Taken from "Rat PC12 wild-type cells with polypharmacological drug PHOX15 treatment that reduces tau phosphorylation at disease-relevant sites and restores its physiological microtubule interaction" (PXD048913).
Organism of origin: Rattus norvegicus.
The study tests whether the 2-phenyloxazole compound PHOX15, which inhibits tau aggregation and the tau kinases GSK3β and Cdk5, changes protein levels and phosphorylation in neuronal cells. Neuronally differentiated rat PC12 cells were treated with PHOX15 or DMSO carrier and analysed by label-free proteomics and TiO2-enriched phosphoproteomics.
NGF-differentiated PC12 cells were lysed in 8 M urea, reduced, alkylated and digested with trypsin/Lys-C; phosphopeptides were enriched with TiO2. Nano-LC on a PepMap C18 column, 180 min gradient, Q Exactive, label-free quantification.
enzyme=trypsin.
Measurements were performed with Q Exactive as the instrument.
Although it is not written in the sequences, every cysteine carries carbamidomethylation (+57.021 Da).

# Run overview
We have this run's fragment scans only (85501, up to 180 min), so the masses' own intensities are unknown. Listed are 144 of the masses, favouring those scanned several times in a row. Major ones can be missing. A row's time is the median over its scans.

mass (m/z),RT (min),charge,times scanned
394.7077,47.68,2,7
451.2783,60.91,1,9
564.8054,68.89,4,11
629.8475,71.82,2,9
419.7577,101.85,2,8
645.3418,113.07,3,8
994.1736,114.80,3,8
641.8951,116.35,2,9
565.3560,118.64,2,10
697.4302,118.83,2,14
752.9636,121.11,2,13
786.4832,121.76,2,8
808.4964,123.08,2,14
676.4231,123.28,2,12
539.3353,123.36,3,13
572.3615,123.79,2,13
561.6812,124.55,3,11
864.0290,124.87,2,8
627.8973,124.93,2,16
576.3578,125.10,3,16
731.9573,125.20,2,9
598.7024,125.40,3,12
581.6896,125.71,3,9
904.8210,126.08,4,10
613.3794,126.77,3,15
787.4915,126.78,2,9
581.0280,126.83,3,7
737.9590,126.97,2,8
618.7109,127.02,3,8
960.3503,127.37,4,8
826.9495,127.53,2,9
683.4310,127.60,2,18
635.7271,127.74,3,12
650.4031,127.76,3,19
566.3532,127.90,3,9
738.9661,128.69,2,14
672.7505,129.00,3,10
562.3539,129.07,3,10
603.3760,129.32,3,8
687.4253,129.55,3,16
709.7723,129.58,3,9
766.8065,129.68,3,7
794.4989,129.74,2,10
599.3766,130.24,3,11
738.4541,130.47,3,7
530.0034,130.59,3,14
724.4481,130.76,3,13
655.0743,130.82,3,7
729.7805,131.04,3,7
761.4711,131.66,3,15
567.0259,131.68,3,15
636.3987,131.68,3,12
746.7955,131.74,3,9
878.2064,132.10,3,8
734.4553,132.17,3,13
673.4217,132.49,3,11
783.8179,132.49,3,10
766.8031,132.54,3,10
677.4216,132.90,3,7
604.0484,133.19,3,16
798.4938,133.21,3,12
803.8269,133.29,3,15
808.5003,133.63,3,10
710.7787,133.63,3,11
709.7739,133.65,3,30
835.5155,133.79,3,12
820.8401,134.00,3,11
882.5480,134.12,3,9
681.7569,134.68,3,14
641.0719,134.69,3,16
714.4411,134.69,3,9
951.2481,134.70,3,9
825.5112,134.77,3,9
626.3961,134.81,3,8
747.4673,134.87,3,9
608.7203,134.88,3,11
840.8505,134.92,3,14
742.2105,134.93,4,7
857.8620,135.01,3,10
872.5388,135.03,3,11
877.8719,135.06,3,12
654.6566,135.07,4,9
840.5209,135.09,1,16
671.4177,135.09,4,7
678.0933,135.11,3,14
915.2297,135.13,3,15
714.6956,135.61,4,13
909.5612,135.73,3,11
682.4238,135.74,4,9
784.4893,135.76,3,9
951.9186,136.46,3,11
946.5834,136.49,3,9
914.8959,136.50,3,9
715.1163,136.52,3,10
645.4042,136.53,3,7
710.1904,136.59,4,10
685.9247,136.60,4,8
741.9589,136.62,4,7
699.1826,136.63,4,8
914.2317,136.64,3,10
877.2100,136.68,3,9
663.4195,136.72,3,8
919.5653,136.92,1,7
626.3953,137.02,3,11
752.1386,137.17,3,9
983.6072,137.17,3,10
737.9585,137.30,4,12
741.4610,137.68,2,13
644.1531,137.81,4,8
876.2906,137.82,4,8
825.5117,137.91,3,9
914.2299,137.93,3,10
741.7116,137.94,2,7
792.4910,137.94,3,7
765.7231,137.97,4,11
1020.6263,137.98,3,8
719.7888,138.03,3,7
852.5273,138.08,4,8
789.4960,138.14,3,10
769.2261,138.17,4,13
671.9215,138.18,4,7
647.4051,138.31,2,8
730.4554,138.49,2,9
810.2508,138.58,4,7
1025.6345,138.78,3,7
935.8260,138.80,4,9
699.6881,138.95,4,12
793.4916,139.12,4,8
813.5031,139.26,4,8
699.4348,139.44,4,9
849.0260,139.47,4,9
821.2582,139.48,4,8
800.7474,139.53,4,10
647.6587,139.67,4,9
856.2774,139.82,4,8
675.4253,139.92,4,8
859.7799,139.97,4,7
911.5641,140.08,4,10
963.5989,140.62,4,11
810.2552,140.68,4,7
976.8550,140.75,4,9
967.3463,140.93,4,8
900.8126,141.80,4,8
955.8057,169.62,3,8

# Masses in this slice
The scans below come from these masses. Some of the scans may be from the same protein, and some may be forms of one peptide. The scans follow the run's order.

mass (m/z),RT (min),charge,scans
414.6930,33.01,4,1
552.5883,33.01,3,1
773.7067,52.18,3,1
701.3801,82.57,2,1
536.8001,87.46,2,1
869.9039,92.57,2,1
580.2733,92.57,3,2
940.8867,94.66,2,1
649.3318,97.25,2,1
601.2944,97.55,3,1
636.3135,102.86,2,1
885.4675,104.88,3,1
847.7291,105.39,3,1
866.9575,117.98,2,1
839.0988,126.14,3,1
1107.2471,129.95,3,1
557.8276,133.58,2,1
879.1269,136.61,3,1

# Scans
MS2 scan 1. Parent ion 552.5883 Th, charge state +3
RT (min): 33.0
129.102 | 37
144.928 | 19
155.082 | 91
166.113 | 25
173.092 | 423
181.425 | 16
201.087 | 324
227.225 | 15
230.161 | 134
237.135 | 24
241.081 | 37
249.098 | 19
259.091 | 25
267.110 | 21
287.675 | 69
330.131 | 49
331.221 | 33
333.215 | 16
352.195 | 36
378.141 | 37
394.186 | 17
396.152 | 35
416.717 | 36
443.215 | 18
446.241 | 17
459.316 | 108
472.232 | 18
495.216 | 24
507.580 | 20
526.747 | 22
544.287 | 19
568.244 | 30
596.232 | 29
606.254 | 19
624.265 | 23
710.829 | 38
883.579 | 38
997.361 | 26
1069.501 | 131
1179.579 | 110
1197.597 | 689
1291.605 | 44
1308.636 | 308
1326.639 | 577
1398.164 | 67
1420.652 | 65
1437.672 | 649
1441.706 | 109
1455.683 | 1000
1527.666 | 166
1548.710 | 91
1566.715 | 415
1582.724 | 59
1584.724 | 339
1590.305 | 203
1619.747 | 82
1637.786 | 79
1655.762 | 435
What each peak is: 459.316 = y3 +RRK, 230.161 = y3²⁺, 287.675 = y4²⁺ +D, 352.195 = y5²⁺ +E, 416.717 = y6²⁺ +E, 1197.597 = y9 +HVE, 1326.639 = y10 +E, 1455.683 = y11 +E, 1584.724 = y12 +E, 201.087 = b2 +AE, 330.131 = b3 +E, 596.232 = b5 +EH, 129.102 = y1-H2O, 472.232 = y7-H2O²⁺, 1179.579 = y9-H2O, 1308.636 = y10-H2O, 1437.672 = y11-H2O, 1566.715 = y12-H2O, 173.092 = a2, 1655.762 = prec, 237.135 = internal HV, 241.081 = internal EE-H2O, 249.098 = internal EH-H2O, 259.091 = internal EE, 267.110 = internal EH, 378.141 = internal EEH-H2O, 396.152 = internal EEH, 495.216 = internal EEHV
Peptide candidates:
1. AEEEHVEEEDRRK: fairly high, 90%
Protein: Erythrocyte membrane protein band 4.1-like 3 (Epb41l3, A6KF70)

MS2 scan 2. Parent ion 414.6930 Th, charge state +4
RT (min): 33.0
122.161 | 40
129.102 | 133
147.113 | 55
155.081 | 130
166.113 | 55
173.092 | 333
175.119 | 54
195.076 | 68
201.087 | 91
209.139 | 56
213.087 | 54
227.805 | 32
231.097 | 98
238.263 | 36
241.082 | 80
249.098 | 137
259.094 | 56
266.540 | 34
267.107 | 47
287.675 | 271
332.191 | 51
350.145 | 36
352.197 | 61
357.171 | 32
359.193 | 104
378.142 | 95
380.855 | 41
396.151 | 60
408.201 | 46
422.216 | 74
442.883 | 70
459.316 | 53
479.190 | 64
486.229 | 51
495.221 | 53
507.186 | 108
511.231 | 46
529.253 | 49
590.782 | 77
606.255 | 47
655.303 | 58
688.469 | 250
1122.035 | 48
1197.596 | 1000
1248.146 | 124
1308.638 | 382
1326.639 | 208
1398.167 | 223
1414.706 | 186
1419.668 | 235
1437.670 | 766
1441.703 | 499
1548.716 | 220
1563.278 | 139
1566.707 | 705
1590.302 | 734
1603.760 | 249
Same neutral mass as scan 1, in a different charge state and at about the same time. The peaks in common include that scan's b2, y3, y4²⁺, y5²⁺, y9 and y10.
What each peak is: 147.113 = y1 +K, 459.316 = y3 +RR, 287.675 = y4²⁺ +D, 352.197 = y5²⁺ +E, 1197.596 = y9, 1326.639 = y10 +E, 442.883 = y10³⁺, 201.087 = b2 +AE, 129.102 = y1-H2O, 408.201 = y6-NH3²⁺, 1308.638 = y10-H2O, 1437.670 = y11-H2O, 1566.707 = y12-H2O, 173.092 = a2, 231.097 = internal EE-CO, 241.082 = internal EE-H2O, 249.098 = internal EH-H2O, 259.094 = internal EE, 267.107 = internal EH, 378.142 = internal EEH-H2O, 396.151 = internal EEH, 495.221 = internal EEHV
Peptide candidates:
1. AEEEHVEEEDRRK: fairly high, 90%
Protein: Erythrocyte membrane protein band 4.1-like 3 (Epb41l3, A6KF70)

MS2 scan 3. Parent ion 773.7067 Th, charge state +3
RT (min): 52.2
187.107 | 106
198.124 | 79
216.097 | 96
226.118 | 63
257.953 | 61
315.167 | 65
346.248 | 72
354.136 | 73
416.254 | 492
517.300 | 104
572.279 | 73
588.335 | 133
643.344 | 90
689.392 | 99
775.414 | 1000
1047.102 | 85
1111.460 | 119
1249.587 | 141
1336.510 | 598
What each peak is: 416.254 = y4, 517.300 = y5 +T, 588.335 = y6 +A, 689.392 = y7 +T, 1249.587 = y13, 187.107 = b2 +SV, 315.167 = b3 +Q, 643.344 = b6 +TNL
Peptide candidates:
1. SVQTNLGQNQGSSSQNTATPTAK: fairly high, 90%
Protein: Inverted formin 2 (Inf2, A0ABK0LVR6)

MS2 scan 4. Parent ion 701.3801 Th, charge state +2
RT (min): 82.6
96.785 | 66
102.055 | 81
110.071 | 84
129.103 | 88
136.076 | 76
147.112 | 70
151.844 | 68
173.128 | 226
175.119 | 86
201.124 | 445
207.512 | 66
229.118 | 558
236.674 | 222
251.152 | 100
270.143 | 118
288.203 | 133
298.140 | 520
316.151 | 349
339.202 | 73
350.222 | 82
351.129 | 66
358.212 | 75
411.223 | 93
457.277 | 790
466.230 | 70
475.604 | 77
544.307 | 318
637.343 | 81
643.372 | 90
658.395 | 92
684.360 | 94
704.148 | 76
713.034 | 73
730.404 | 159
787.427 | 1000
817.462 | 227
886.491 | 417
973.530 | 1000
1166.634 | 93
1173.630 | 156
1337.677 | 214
What each peak is: 147.112 = y1 +K, 457.277 = y5, 544.307 = y6 +S, 643.372 = y7 +V, 730.404 = y8 +S, 787.427 = y9 +G, 886.491 = y10 +V, 973.530 = y11 +S, 1173.630 = y13 +SI, 229.118 = b2 +VE, 316.151 = b3 +S, 129.103 = y1-H2O, 298.140 = b3-H2O, 411.223 = b4-H2O, 201.124 = a2, 102.055 = Imm-E
Peptide candidates:
1. VESISVGSVSPGGVK: high, 99%
Protein: Erythrocyte membrane protein band 4.1-like 3 (Epb41l3, A6KF70)

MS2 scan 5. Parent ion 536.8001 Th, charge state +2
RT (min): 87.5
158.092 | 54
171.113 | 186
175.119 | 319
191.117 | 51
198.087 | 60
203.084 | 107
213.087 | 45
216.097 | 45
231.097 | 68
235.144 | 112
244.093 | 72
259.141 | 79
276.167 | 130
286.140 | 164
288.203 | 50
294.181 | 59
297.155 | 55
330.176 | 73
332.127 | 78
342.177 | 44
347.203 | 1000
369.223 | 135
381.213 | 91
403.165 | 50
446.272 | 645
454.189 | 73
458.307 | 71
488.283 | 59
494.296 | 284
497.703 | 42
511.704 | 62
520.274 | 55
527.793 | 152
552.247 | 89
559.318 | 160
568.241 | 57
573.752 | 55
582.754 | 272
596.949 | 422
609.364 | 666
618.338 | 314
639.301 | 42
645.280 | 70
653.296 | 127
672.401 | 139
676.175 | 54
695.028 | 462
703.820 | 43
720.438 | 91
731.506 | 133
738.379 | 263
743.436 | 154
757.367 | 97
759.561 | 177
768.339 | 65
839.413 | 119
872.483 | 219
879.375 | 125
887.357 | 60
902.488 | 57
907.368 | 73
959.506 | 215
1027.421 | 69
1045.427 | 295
What each peak is: 175.119 = y1 +R, 288.203 = y2 +L, 458.307 = y4 +AV, 618.338 = y5 +C, 902.488 = y8 +GNI, 959.506 = y9 +G, 171.113 = b2 +LG, 342.177 = b4 +GN, 158.092 = y1-NH3, 527.793 = prec-H2O²⁺
Peptide candidates:
1. LGGNICAVLR: fairly high, 90%
Protein: Phosphomevalonate kinase (Pmvk, F7FJH6)
Probably mixed in: VADPDHDHTGFLTEYVATR, charge 4, m/z 536.76; its peaks: 276.167 = y2, 286.140 = b3, 347.203 = y3, 446.272 = y4, 738.379 = y6, 1045.427 = b10

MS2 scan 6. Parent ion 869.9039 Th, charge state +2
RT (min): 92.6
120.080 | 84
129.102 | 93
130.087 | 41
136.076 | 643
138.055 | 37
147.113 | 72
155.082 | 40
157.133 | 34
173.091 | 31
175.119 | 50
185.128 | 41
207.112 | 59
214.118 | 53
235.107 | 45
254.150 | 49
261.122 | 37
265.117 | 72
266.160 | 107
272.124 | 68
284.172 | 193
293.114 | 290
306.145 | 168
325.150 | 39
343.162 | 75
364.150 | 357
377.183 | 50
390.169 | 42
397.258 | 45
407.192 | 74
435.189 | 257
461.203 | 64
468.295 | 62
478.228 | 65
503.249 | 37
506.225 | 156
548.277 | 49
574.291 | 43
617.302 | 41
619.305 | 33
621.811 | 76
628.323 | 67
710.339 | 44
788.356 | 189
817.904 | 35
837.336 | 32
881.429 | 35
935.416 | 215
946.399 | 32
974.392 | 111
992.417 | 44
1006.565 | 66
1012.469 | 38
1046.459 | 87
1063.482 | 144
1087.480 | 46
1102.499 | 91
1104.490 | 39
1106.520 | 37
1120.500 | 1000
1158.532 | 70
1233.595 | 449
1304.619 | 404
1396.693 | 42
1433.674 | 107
What each peak is: 147.113 = y1 +K, 284.172 = y2 +H, 397.258 = y3 +L, 468.295 = y4 +A, 628.323 = y5 +C, 788.356 = y6 +C, 935.416 = y7 +F, 1063.482 = y8 +Q, 1120.500 = y9 +G, 1233.595 = y10 +L, 617.302 = y10²⁺, 1304.619 = y11 +A, 1433.674 = y12 +E, 306.145 = b3 +AAY, 435.189 = b4 +E, 506.225 = b5 +A, 619.305 = b6 +L, 129.102 = y1-H2O, 130.087 = y1-NH3, 266.160 = y2-H2O, 1046.459 = y8-NH3, 407.192 = a4, 478.228 = a5, 157.133 = internal AL-CO, 185.128 = internal AL, 207.112 = internal AY-CO, 235.107 = internal AY, 265.117 = internal YE-CO, 293.114 = internal YE, 364.150 = internal AYE, 120.080 = Imm-F, 136.076 = Imm-Y
Peptide candidates:
1. AAYEALGQFCCALHK: high, 99%
Protein: Importin 4 (Predicted), isoform CRA_b (Ipo4, A6KH24)

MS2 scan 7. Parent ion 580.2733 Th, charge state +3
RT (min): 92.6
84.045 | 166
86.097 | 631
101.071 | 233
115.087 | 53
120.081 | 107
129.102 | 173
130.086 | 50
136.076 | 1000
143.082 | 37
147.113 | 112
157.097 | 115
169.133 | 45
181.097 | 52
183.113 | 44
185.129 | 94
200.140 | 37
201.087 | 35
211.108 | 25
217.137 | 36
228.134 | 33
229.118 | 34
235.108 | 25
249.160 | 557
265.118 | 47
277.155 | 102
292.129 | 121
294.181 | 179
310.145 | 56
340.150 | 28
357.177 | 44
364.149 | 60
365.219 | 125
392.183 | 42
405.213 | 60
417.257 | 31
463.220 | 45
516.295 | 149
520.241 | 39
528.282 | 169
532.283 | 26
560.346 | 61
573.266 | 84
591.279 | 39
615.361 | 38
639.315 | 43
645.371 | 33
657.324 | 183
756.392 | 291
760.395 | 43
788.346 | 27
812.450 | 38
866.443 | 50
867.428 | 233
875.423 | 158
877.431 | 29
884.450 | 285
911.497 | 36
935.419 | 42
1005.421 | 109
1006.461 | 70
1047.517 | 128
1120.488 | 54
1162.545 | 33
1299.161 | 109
The same neutral mass as scan 6, in a different charge state and at about the same time. The peaks in common include that scan's y1, y6, y7 and y9.
What each peak is: 147.113 = y1 +K, 788.346 = y6, 935.419 = y7 +F, 1120.488 = y9 +GQ, 143.082 = b2 +AA, 129.102 = y1-H2O, 130.086 = y1-NH3, 115.087 = a2, 364.149 = internal AYE, 84.045 = Imm-E-H2O, 86.097 = Imm-L/I, 101.071 = Imm-Q, 120.081 = Imm-F, 136.076 = Imm-Y
Peptide candidates:
1. AAYEALGQFCCALHK: fairly high, 90%
Protein: Importin 4 (Predicted), isoform CRA_b (Ipo4, A6KH24)

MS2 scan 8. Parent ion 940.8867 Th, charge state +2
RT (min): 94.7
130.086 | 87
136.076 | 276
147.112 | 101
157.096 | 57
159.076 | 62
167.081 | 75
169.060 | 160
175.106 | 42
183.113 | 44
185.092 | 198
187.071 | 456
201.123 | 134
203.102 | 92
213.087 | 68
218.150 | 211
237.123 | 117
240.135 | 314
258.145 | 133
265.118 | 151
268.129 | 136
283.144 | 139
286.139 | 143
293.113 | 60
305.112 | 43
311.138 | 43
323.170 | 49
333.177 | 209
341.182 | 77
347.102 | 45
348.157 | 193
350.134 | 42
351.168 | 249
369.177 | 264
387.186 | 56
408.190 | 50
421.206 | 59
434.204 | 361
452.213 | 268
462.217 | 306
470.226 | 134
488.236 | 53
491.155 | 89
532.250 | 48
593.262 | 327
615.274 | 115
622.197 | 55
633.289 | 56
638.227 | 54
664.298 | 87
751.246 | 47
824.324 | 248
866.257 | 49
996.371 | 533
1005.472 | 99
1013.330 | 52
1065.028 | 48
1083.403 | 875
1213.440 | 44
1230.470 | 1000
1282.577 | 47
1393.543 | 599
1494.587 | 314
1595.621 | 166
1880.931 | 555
What each peak is: 147.112 = y1 +K, 218.150 = y2 +A, 333.177 = y3 +D, 462.217 = y4 +E, 593.262 = y5 +M, 664.298 = y6 +A, 824.324 = y7 +C, 996.371 = y9 +GD, 1083.403 = y10 +S, 1230.470 = y11 +F, 1393.543 = y12 +Y, 1494.587 = y13 +T, 1595.621 = y14 +T, 187.071 = b2 +EG, 286.139 = b3 +V, 387.186 = b4 +T, 488.236 = b5 +T, 130.086 = y1-NH3, 201.123 = y2-NH3, 1213.440 = y11-NH3, 169.060 = b2-H2O, 268.129 = b3-H2O, 369.177 = b4-H2O, 470.226 = b5-H2O, 633.289 = b6-H2O, 159.076 = a2, 258.145 = a3, 157.096 = internal GV, 175.106 = internal TT-CO, 185.092 = internal TT-H2O, 203.102 = internal TT, 237.123 = internal TY-CO, 265.118 = internal TY, 283.144 = internal YF-CO, 311.138 = internal YF, 347.102 = internal DCA, 136.076 = Imm-Y
Peptide candidates:
1. EGVTTYFSGDCAMEDAK: high, 99%
Protein: Dipeptidyl peptidase 3 (Dpp3, O55096)

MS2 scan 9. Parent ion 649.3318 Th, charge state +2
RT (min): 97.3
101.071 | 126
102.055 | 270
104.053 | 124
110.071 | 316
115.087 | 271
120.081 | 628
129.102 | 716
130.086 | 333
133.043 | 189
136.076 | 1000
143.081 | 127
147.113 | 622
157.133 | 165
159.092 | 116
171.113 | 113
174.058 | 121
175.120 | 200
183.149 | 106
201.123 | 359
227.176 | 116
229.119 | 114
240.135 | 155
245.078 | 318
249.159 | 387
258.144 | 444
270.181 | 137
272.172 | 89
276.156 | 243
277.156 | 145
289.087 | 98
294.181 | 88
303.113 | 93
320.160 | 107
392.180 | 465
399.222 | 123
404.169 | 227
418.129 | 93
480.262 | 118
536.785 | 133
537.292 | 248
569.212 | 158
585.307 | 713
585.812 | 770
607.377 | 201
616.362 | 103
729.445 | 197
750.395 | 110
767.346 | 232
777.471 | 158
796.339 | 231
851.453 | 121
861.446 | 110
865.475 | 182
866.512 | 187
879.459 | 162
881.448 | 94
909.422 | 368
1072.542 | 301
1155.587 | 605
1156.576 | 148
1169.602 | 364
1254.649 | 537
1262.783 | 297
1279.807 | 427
What each peak is: 147.113 = y1 +K, 276.156 = y2 +E, 616.362 = y5 +NLL, 729.445 = y6 +L, 866.512 = y7 +H, 1155.587 = y9 +CE, 143.081 = b1 +(+43.01)-V, 303.113 = b2 +C, 569.212 = b4 +EH, 796.339 = b6 +LN, 909.422 = b7 +L, 129.102 = y1-H2O, 130.086 = y1-NH3, 258.144 = y2-H2O, 115.087 = a1, 102.055 = Imm-E, 110.071 = Imm-H, 133.043 = Imm-C(cam)
Peptide candidates:
1. (+43.01)-VCEHLNLLEK: fairly high, 85%
Protein: Erythrocyte membrane protein band 4.1-like 3 (Epb41l3, A6KF70)

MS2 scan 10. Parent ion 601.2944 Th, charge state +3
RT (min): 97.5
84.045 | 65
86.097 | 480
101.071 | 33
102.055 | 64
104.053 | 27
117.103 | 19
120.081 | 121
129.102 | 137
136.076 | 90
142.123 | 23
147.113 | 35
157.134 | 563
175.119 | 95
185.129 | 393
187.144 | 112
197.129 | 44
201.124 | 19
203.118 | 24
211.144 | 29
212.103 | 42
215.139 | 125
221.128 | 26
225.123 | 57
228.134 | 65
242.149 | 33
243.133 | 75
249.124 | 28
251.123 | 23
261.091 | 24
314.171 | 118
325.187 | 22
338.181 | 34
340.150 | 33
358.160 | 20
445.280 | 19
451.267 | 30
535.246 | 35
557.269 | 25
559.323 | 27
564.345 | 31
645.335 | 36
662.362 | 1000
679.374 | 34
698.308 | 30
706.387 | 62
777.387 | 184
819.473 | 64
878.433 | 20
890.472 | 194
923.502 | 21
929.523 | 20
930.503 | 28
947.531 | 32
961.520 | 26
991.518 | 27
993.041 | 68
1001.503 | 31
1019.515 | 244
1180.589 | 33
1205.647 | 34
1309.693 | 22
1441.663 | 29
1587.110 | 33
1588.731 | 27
What each peak is: 175.119 = y1 +R, 451.267 = y3 +YI, 564.345 = y4 +L, 679.374 = y5 +D, 1180.589 = y9, 215.139 = b2 +LT, 662.362 = y5-NH3, 197.129 = b2-H2O, 187.144 = a2, 84.045 = Imm-E-H2O, 86.097 = Imm-L/I, 102.055 = Imm-E, 104.053 = Imm-M, 120.081 = Imm-F, 136.076 = Imm-Y
Peptide candidates:
1. LTFMEEEDKDLYIR: fairly high, 90%
Protein: Dipeptidyl peptidase 3 (Dpp3, O55096)
Probably mixed in: GVVQLFNAVQK, charge 2, m/z 601.85; its peaks: 147.113 = y1, 445.280 = y4, 559.323 = y5, 706.387 = y6, 819.473 = y7, 947.531 = y8

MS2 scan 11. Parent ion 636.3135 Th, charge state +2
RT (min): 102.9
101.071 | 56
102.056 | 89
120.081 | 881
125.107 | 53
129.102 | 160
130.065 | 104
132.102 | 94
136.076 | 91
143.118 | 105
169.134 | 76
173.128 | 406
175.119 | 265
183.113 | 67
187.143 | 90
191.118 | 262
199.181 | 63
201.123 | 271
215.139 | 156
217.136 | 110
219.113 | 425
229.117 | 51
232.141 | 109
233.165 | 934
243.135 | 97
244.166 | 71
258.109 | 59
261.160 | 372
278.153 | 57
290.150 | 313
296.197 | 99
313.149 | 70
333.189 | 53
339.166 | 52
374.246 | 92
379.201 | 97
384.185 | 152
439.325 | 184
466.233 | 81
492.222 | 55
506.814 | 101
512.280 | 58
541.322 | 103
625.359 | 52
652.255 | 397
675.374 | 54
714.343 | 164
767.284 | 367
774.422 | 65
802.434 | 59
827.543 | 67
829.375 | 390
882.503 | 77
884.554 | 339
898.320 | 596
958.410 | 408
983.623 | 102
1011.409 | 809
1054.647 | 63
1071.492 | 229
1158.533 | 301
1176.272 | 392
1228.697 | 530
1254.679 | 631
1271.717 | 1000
What each peak is: 278.153 = y2 +MK, 379.201 = y3 +T, 466.233 = y4 +S, 714.343 = y6 +TF, 829.375 = y7 +D, 958.410 = y8 +E, 1071.492 = y9 +L, 1158.533 = y10 +S, 201.123 = b2 +LS, 129.102 = y1-H2O, 183.113 = b2-H2O, 296.197 = b3-H2O, 173.128 = a2, 102.056 = Imm-E, 120.081 = Imm-F
Peptide candidates:
1. LSLEDTFSTMK: high, 99%
Protein: Inverted formin 2 (Inf2, A0ABK0LVR6)
Probably mixed in: FILMDCMEGR, charge 2, m/z 636.28; its peaks: 175.119 = y1, 232.141 = y2, 261.160 = b2, 374.246 = b3, 492.222 = y4, 652.255 = y5, 767.284 = y6, 898.320 = y7, 1011.409 = y8

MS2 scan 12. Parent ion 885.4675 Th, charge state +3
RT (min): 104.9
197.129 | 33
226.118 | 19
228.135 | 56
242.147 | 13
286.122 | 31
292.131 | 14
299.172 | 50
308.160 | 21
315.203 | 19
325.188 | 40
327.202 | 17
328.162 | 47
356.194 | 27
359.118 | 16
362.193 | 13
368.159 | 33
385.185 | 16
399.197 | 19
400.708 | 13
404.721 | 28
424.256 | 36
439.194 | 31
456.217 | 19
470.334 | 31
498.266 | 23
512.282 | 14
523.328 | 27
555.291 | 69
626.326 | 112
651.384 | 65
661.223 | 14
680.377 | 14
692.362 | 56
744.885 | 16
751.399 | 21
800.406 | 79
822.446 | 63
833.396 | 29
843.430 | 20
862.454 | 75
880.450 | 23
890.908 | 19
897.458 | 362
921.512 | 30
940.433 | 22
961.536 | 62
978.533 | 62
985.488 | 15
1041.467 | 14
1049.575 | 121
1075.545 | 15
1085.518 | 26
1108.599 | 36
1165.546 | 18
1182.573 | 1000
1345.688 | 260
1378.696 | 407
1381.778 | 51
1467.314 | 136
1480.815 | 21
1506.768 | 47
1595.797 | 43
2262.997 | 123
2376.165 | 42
What each peak is: 800.406 = y7, 400.708 = y7²⁺, 897.458 = y8 +P, 1085.518 = y10 +GM, 1182.573 = y11 +P, 1378.696 = y13 +PV, 1506.768 = y14 +Q, 299.172 = b3 +AVQ, 356.194 = b4 +G, 555.291 = b7 +GAA, 626.326 = b8 +A, 822.446 = b10 +PV, 921.512 = b11 +V, 978.533 = b12 +G, 1049.575 = b13 +A, 1165.546 = y11-NH3, 744.885 = y14-H2O²⁺, 197.129 = internal PV, 226.118 = internal QP, 228.135 = internal VQ, 286.122 = internal PGM, 325.188 = internal VQP, 327.202 = internal VVGA, 424.256 = internal VQPV
Peptide candidates:
1. AVQGGAAAPVVGAVQPVPGMPPMTQAPR: high, 99%
Protein: U1 small nuclear ribonucleoprotein A (Snrpa, A0A9K3Y6T2)

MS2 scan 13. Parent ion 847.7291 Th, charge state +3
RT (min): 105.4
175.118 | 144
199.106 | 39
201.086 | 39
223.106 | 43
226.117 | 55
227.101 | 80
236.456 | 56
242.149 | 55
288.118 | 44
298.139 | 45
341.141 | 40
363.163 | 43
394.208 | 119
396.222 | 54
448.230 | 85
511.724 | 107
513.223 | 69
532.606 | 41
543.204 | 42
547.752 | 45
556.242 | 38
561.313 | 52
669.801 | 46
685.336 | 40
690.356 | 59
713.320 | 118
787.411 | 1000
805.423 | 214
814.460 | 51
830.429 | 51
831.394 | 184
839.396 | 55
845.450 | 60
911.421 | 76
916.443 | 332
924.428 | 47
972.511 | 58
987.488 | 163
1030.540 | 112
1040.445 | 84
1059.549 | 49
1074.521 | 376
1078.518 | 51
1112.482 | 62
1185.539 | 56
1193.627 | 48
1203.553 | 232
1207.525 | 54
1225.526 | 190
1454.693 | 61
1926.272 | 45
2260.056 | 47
What each peak is: 175.118 = y1 +R, 448.230 = y3 +CI, 561.313 = y4 +L, 690.356 = y5 +E, 787.411 = y6 +P, 394.208 = y6²⁺, 916.443 = y7 +E, 987.488 = y8 +A, 1074.521 = y9 +S, 1203.553 = y10 +E, 396.222 = b4, 1040.445 = b10, 1225.526 = b12 +AN, 1185.539 = y10-H2O, 1207.525 = b12-H2O, 199.106 = internal PT, 201.086 = internal EA, 226.117 = internal PQ, 227.101 = internal EP, 288.118 = internal ESA, 298.139 = internal AEP, 341.141 = internal PQD, 543.204 = internal PQDSD
Peptide candidates:
1. LGPQDSDPTEANLESAEPELCIR: high, 99%
Protein: Inverted formin 2 (Inf2, A0ABK0LVR6)

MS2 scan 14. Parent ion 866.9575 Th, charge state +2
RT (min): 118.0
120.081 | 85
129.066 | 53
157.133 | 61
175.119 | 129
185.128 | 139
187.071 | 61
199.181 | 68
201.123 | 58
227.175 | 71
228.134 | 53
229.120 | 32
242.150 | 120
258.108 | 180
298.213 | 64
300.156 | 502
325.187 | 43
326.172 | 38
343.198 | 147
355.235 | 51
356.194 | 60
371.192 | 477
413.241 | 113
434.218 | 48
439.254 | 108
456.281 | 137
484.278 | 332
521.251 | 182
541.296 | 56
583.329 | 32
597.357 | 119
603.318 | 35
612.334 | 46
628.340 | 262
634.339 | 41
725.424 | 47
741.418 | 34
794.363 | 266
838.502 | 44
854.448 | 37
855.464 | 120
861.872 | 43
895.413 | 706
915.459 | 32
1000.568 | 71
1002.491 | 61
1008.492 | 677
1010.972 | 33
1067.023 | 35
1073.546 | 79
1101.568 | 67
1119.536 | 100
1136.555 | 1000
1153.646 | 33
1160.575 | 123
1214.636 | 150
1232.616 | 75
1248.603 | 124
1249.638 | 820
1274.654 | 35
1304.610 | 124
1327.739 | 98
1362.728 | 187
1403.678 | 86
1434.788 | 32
What each peak is: 175.119 = y1 +R, 434.218 = y3 +CV, 521.251 = y4 +S, 634.339 = y5 +I, 794.363 = y6 +C, 895.413 = y7 +T, 1008.492 = y8 +L, 1136.555 = y9 +Q, 1249.638 = y10 +L, 1362.728 = y11 +L, 185.128 = b2 +IA, 300.156 = b3 +D, 371.192 = b4 +A, 484.278 = b5 +L, 597.357 = b6 +L, 725.424 = b7 +Q, 838.502 = b8 +L, 1119.536 = y9-NH3, 1232.616 = y10-NH3, 157.133 = a2, 343.198 = a4, 456.281 = a5, 187.071 = internal AD, 199.181 = internal LL-CO, 201.123 = internal IS, 227.175 = internal LL, 242.150 = internal LQ, 258.108 = internal ADA, 298.213 = internal ALL, 355.235 = internal LLQ, 413.241 = internal DALL
Peptide candidates:
1. IADALLQLTCISCVR: high, 99%
Protein: Inverted formin 2 (Inf2, A0ABK0LVR6)

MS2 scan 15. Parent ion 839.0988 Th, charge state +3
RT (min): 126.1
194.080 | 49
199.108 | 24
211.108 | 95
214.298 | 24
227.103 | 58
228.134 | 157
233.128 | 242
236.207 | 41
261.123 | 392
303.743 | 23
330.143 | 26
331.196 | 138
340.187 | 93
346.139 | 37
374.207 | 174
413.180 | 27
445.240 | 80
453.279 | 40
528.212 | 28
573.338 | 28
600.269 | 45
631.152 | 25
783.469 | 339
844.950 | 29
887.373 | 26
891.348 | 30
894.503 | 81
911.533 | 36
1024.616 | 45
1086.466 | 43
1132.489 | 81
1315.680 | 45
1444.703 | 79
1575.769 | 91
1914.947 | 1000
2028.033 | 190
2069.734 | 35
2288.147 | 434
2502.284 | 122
What each peak is: 331.196 = y3 +PSK, 445.240 = y4 +N, 573.338 = y5 +K, 783.469 = y7 +PL, 911.533 = y8 +Q, 1024.616 = y9 +L, 1315.680 = y11 +CM, 1575.769 = y13 +ME, 1914.947 = y16 +PEL, 2028.033 = y17 +L, 2288.147 = y19 +PY, 228.134 = b2 +VQ, 894.503 = y8-NH3, 211.108 = b2-NH3, 199.108 = internal PE-CO, 227.103 = internal PE, 233.128 = internal PY-CO, 261.123 = internal PY, 340.187 = internal LPE, 374.207 = internal PYL, 453.279 = internal PLKN, 600.269 = internal PELME
Peptide candidates:
1. VQPYLPELMECMLQPLKNPSK: high, 99%
Protein: Importin 4 (Predicted), isoform CRA_b (Ipo4, A6KH24)

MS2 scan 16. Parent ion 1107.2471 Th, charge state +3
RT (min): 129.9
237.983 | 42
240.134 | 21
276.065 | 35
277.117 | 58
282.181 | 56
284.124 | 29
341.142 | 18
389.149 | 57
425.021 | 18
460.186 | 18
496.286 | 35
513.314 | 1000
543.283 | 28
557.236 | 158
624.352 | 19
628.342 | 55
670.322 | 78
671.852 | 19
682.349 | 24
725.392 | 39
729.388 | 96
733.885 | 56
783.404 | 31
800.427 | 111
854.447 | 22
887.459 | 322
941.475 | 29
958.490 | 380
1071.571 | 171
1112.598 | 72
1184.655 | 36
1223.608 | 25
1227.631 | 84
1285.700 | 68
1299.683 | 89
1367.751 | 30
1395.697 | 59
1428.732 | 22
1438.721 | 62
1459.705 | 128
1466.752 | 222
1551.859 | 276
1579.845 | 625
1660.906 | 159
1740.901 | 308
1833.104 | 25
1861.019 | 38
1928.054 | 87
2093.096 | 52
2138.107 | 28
What each peak is: 513.314 = y4, 628.342 = y5 +D, 729.388 = y6 +T, 800.427 = y7 +A, 887.459 = y8 +S, 958.490 = y9 +A, 1071.571 = y10 +L, 1184.655 = y11 +L, 1299.683 = y12 +D, 1459.705 = y13 +C, 1740.901 = y16 +PAL, 2093.096 = y20, 543.283 = b5, 1112.598 = b10, 1227.631 = b11 +D, 1395.697 = b13 +PA, 1466.752 = b14 +A, 733.885 = b14²⁺, 1579.845 = b15 +L, 1861.019 = b18 +PAL, 496.286 = y4-NH3, 783.404 = y7-NH3, 941.475 = y9-NH3, 284.124 = b3-H2O, 240.134 = internal PAA, 276.065 = internal CD, 282.181 = internal ALP, 389.149 = internal LCD, 460.186 = internal ALCD, 557.236 = internal PALCD, 670.322 = internal PALCDL
Peptide candidates:
1. ATEQLQTALRDPAALPALCDLLASATDPQIR: high, 99%
Protein: Importin 4 (Predicted), isoform CRA_b (Ipo4, A6KH24)

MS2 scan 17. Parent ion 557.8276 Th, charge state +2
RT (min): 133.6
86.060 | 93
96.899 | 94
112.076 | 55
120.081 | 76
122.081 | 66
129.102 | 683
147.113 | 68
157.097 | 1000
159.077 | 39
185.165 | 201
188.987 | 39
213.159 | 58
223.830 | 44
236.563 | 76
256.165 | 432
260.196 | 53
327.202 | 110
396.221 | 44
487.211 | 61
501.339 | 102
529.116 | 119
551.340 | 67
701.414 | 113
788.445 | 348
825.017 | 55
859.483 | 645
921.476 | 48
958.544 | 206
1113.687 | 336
What each peak is: 147.113 = y1 +K, 260.196 = y2 +L, 501.339 = y4 +QL, 701.414 = y6 +AE, 788.445 = y7 +S, 859.483 = y8 +A, 958.544 = y9 +V, 157.097 = b1 +(+43.01)-L, 256.165 = b2 +V, 327.202 = b3 +A, 396.221 = b4-H2O, 129.102 = a1, 159.077 = internal AS
Peptide candidates:
1. (+43.01)-LVASAEQLLK: fairly high, 90%
Protein: Dipeptidyl peptidase 3 (Dpp3, O55096)

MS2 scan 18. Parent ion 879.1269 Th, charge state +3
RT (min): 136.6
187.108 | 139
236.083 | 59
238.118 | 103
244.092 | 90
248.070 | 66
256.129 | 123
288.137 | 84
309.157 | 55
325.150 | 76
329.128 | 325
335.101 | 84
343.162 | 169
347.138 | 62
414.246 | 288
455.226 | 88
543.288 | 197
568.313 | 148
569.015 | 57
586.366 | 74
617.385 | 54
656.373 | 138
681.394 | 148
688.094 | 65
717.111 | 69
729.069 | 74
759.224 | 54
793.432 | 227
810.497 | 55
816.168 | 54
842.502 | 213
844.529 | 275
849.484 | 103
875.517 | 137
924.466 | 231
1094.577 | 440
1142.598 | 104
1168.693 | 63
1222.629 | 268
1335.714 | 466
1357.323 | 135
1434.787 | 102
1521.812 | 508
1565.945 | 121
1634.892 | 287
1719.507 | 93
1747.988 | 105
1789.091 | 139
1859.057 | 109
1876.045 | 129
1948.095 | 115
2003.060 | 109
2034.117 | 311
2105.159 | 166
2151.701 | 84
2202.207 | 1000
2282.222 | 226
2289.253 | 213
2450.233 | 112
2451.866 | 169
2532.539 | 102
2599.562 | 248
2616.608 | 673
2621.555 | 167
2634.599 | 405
What each peak is: 414.246 = y4, 543.288 = y5 +E, 656.373 = y6 +L, 793.432 = y7 +H, 924.466 = y8 +M, 1094.577 = y10 +GL, 1222.629 = y11 +Q, 1335.714 = y12 +L, 1434.787 = y13 +V, 1521.812 = y14 +S, 1634.892 = y15 +L, 1747.988 = y16 +L, 1876.045 = y17 +Q, 2034.117 = y19 +SA, 2105.159 = y20 +A, 2202.207 = y21 +P, 2289.253 = y22 +S, 187.108 = b2 +VS, 347.138 = b3 +C, 329.128 = b3-H2O, 238.118 = internal SPA-H2O, 248.070 = internal SC, 256.129 = internal SPA, 335.101 = internal SCS, 343.162 = internal SPAS, 455.226 = internal PASAQ, 568.313 = internal PASAQL
Peptide candidates:
1. VSCSPASAQLLSVLQGLMHLEPAAR: high, 99%
Protein: Inverted formin 2 (Inf2, A0ABK0LVR6)

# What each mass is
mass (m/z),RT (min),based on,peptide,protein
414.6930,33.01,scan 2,AEEEHVEEEDRRK,Epb41l3
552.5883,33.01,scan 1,AEEEHVEEEDRRK,Epb41l3
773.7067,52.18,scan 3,SVQTNLGQNQGSSSQNTATPTAK,Inf2
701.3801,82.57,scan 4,VESISVGSVSPGGVK,Epb41l3
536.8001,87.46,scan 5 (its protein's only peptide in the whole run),LGGNICAVLR,Pmvk (rests on one peptide)
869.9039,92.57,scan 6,AAYEALGQFCCALHK,Ipo4
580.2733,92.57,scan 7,AAYEALGQFCCALHK,Ipo4
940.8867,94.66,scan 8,EGVTTYFSGDCAMEDAK,Dpp3
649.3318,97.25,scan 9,(+43.01)-VCEHLNLLEK,Epb41l3
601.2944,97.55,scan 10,LTFMEEEDKDLYIR,Dpp3
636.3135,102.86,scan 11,LSLEDTFSTMK,Inf2
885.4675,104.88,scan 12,AVQGGAAAPVVGAVQPVPGMPPMTQAPR,Snrpa
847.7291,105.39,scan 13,LGPQDSDPTEANLESAEPELCIR,Inf2
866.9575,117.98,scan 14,IADALLQLTCISCVR,Inf2
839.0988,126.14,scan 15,VQPYLPELMECMLQPLKNPSK,Ipo4
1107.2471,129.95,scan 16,ATEQLQTALRDPAALPALCDLLASATDPQIR,Ipo4
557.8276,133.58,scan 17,(+43.01)-LVASAEQLLK,Dpp3
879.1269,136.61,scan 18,VSCSPASAQLLSVLQGLMHLEPAAR,Inf2

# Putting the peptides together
- Scans 1, 2, 4 and 9: 3 peptides of Erythrocyte membrane protein band 4.1-like 3 (Epb41l3, A6KF70). These scans cover residues 142-151, 495-507 and 971-985 of its 1105 residues.
- Scans 3, 11, 13, 14 and 18: 5 peptides of Inverted formin 2 (Inf2, A0ABK0LVR6). These scans cover residues 43-65, 117-131, 307-331, 384-406 and 951-961 of its 1286 residues.
- Scans 6, 7, 15 and 16: 3 peptides of Importin 4 (Predicted), isoform CRA_b (Ipo4, A6KH24). These scans cover residues 24-54, 473-493 and 717-731 of its 1081 residues.
- Scans 8, 10 and 17: 3 peptides of Dipeptidyl peptidase 3 (Dpp3, O55096). These scans cover residues 166-182, 346-355 and 424-437 of its 738 residues.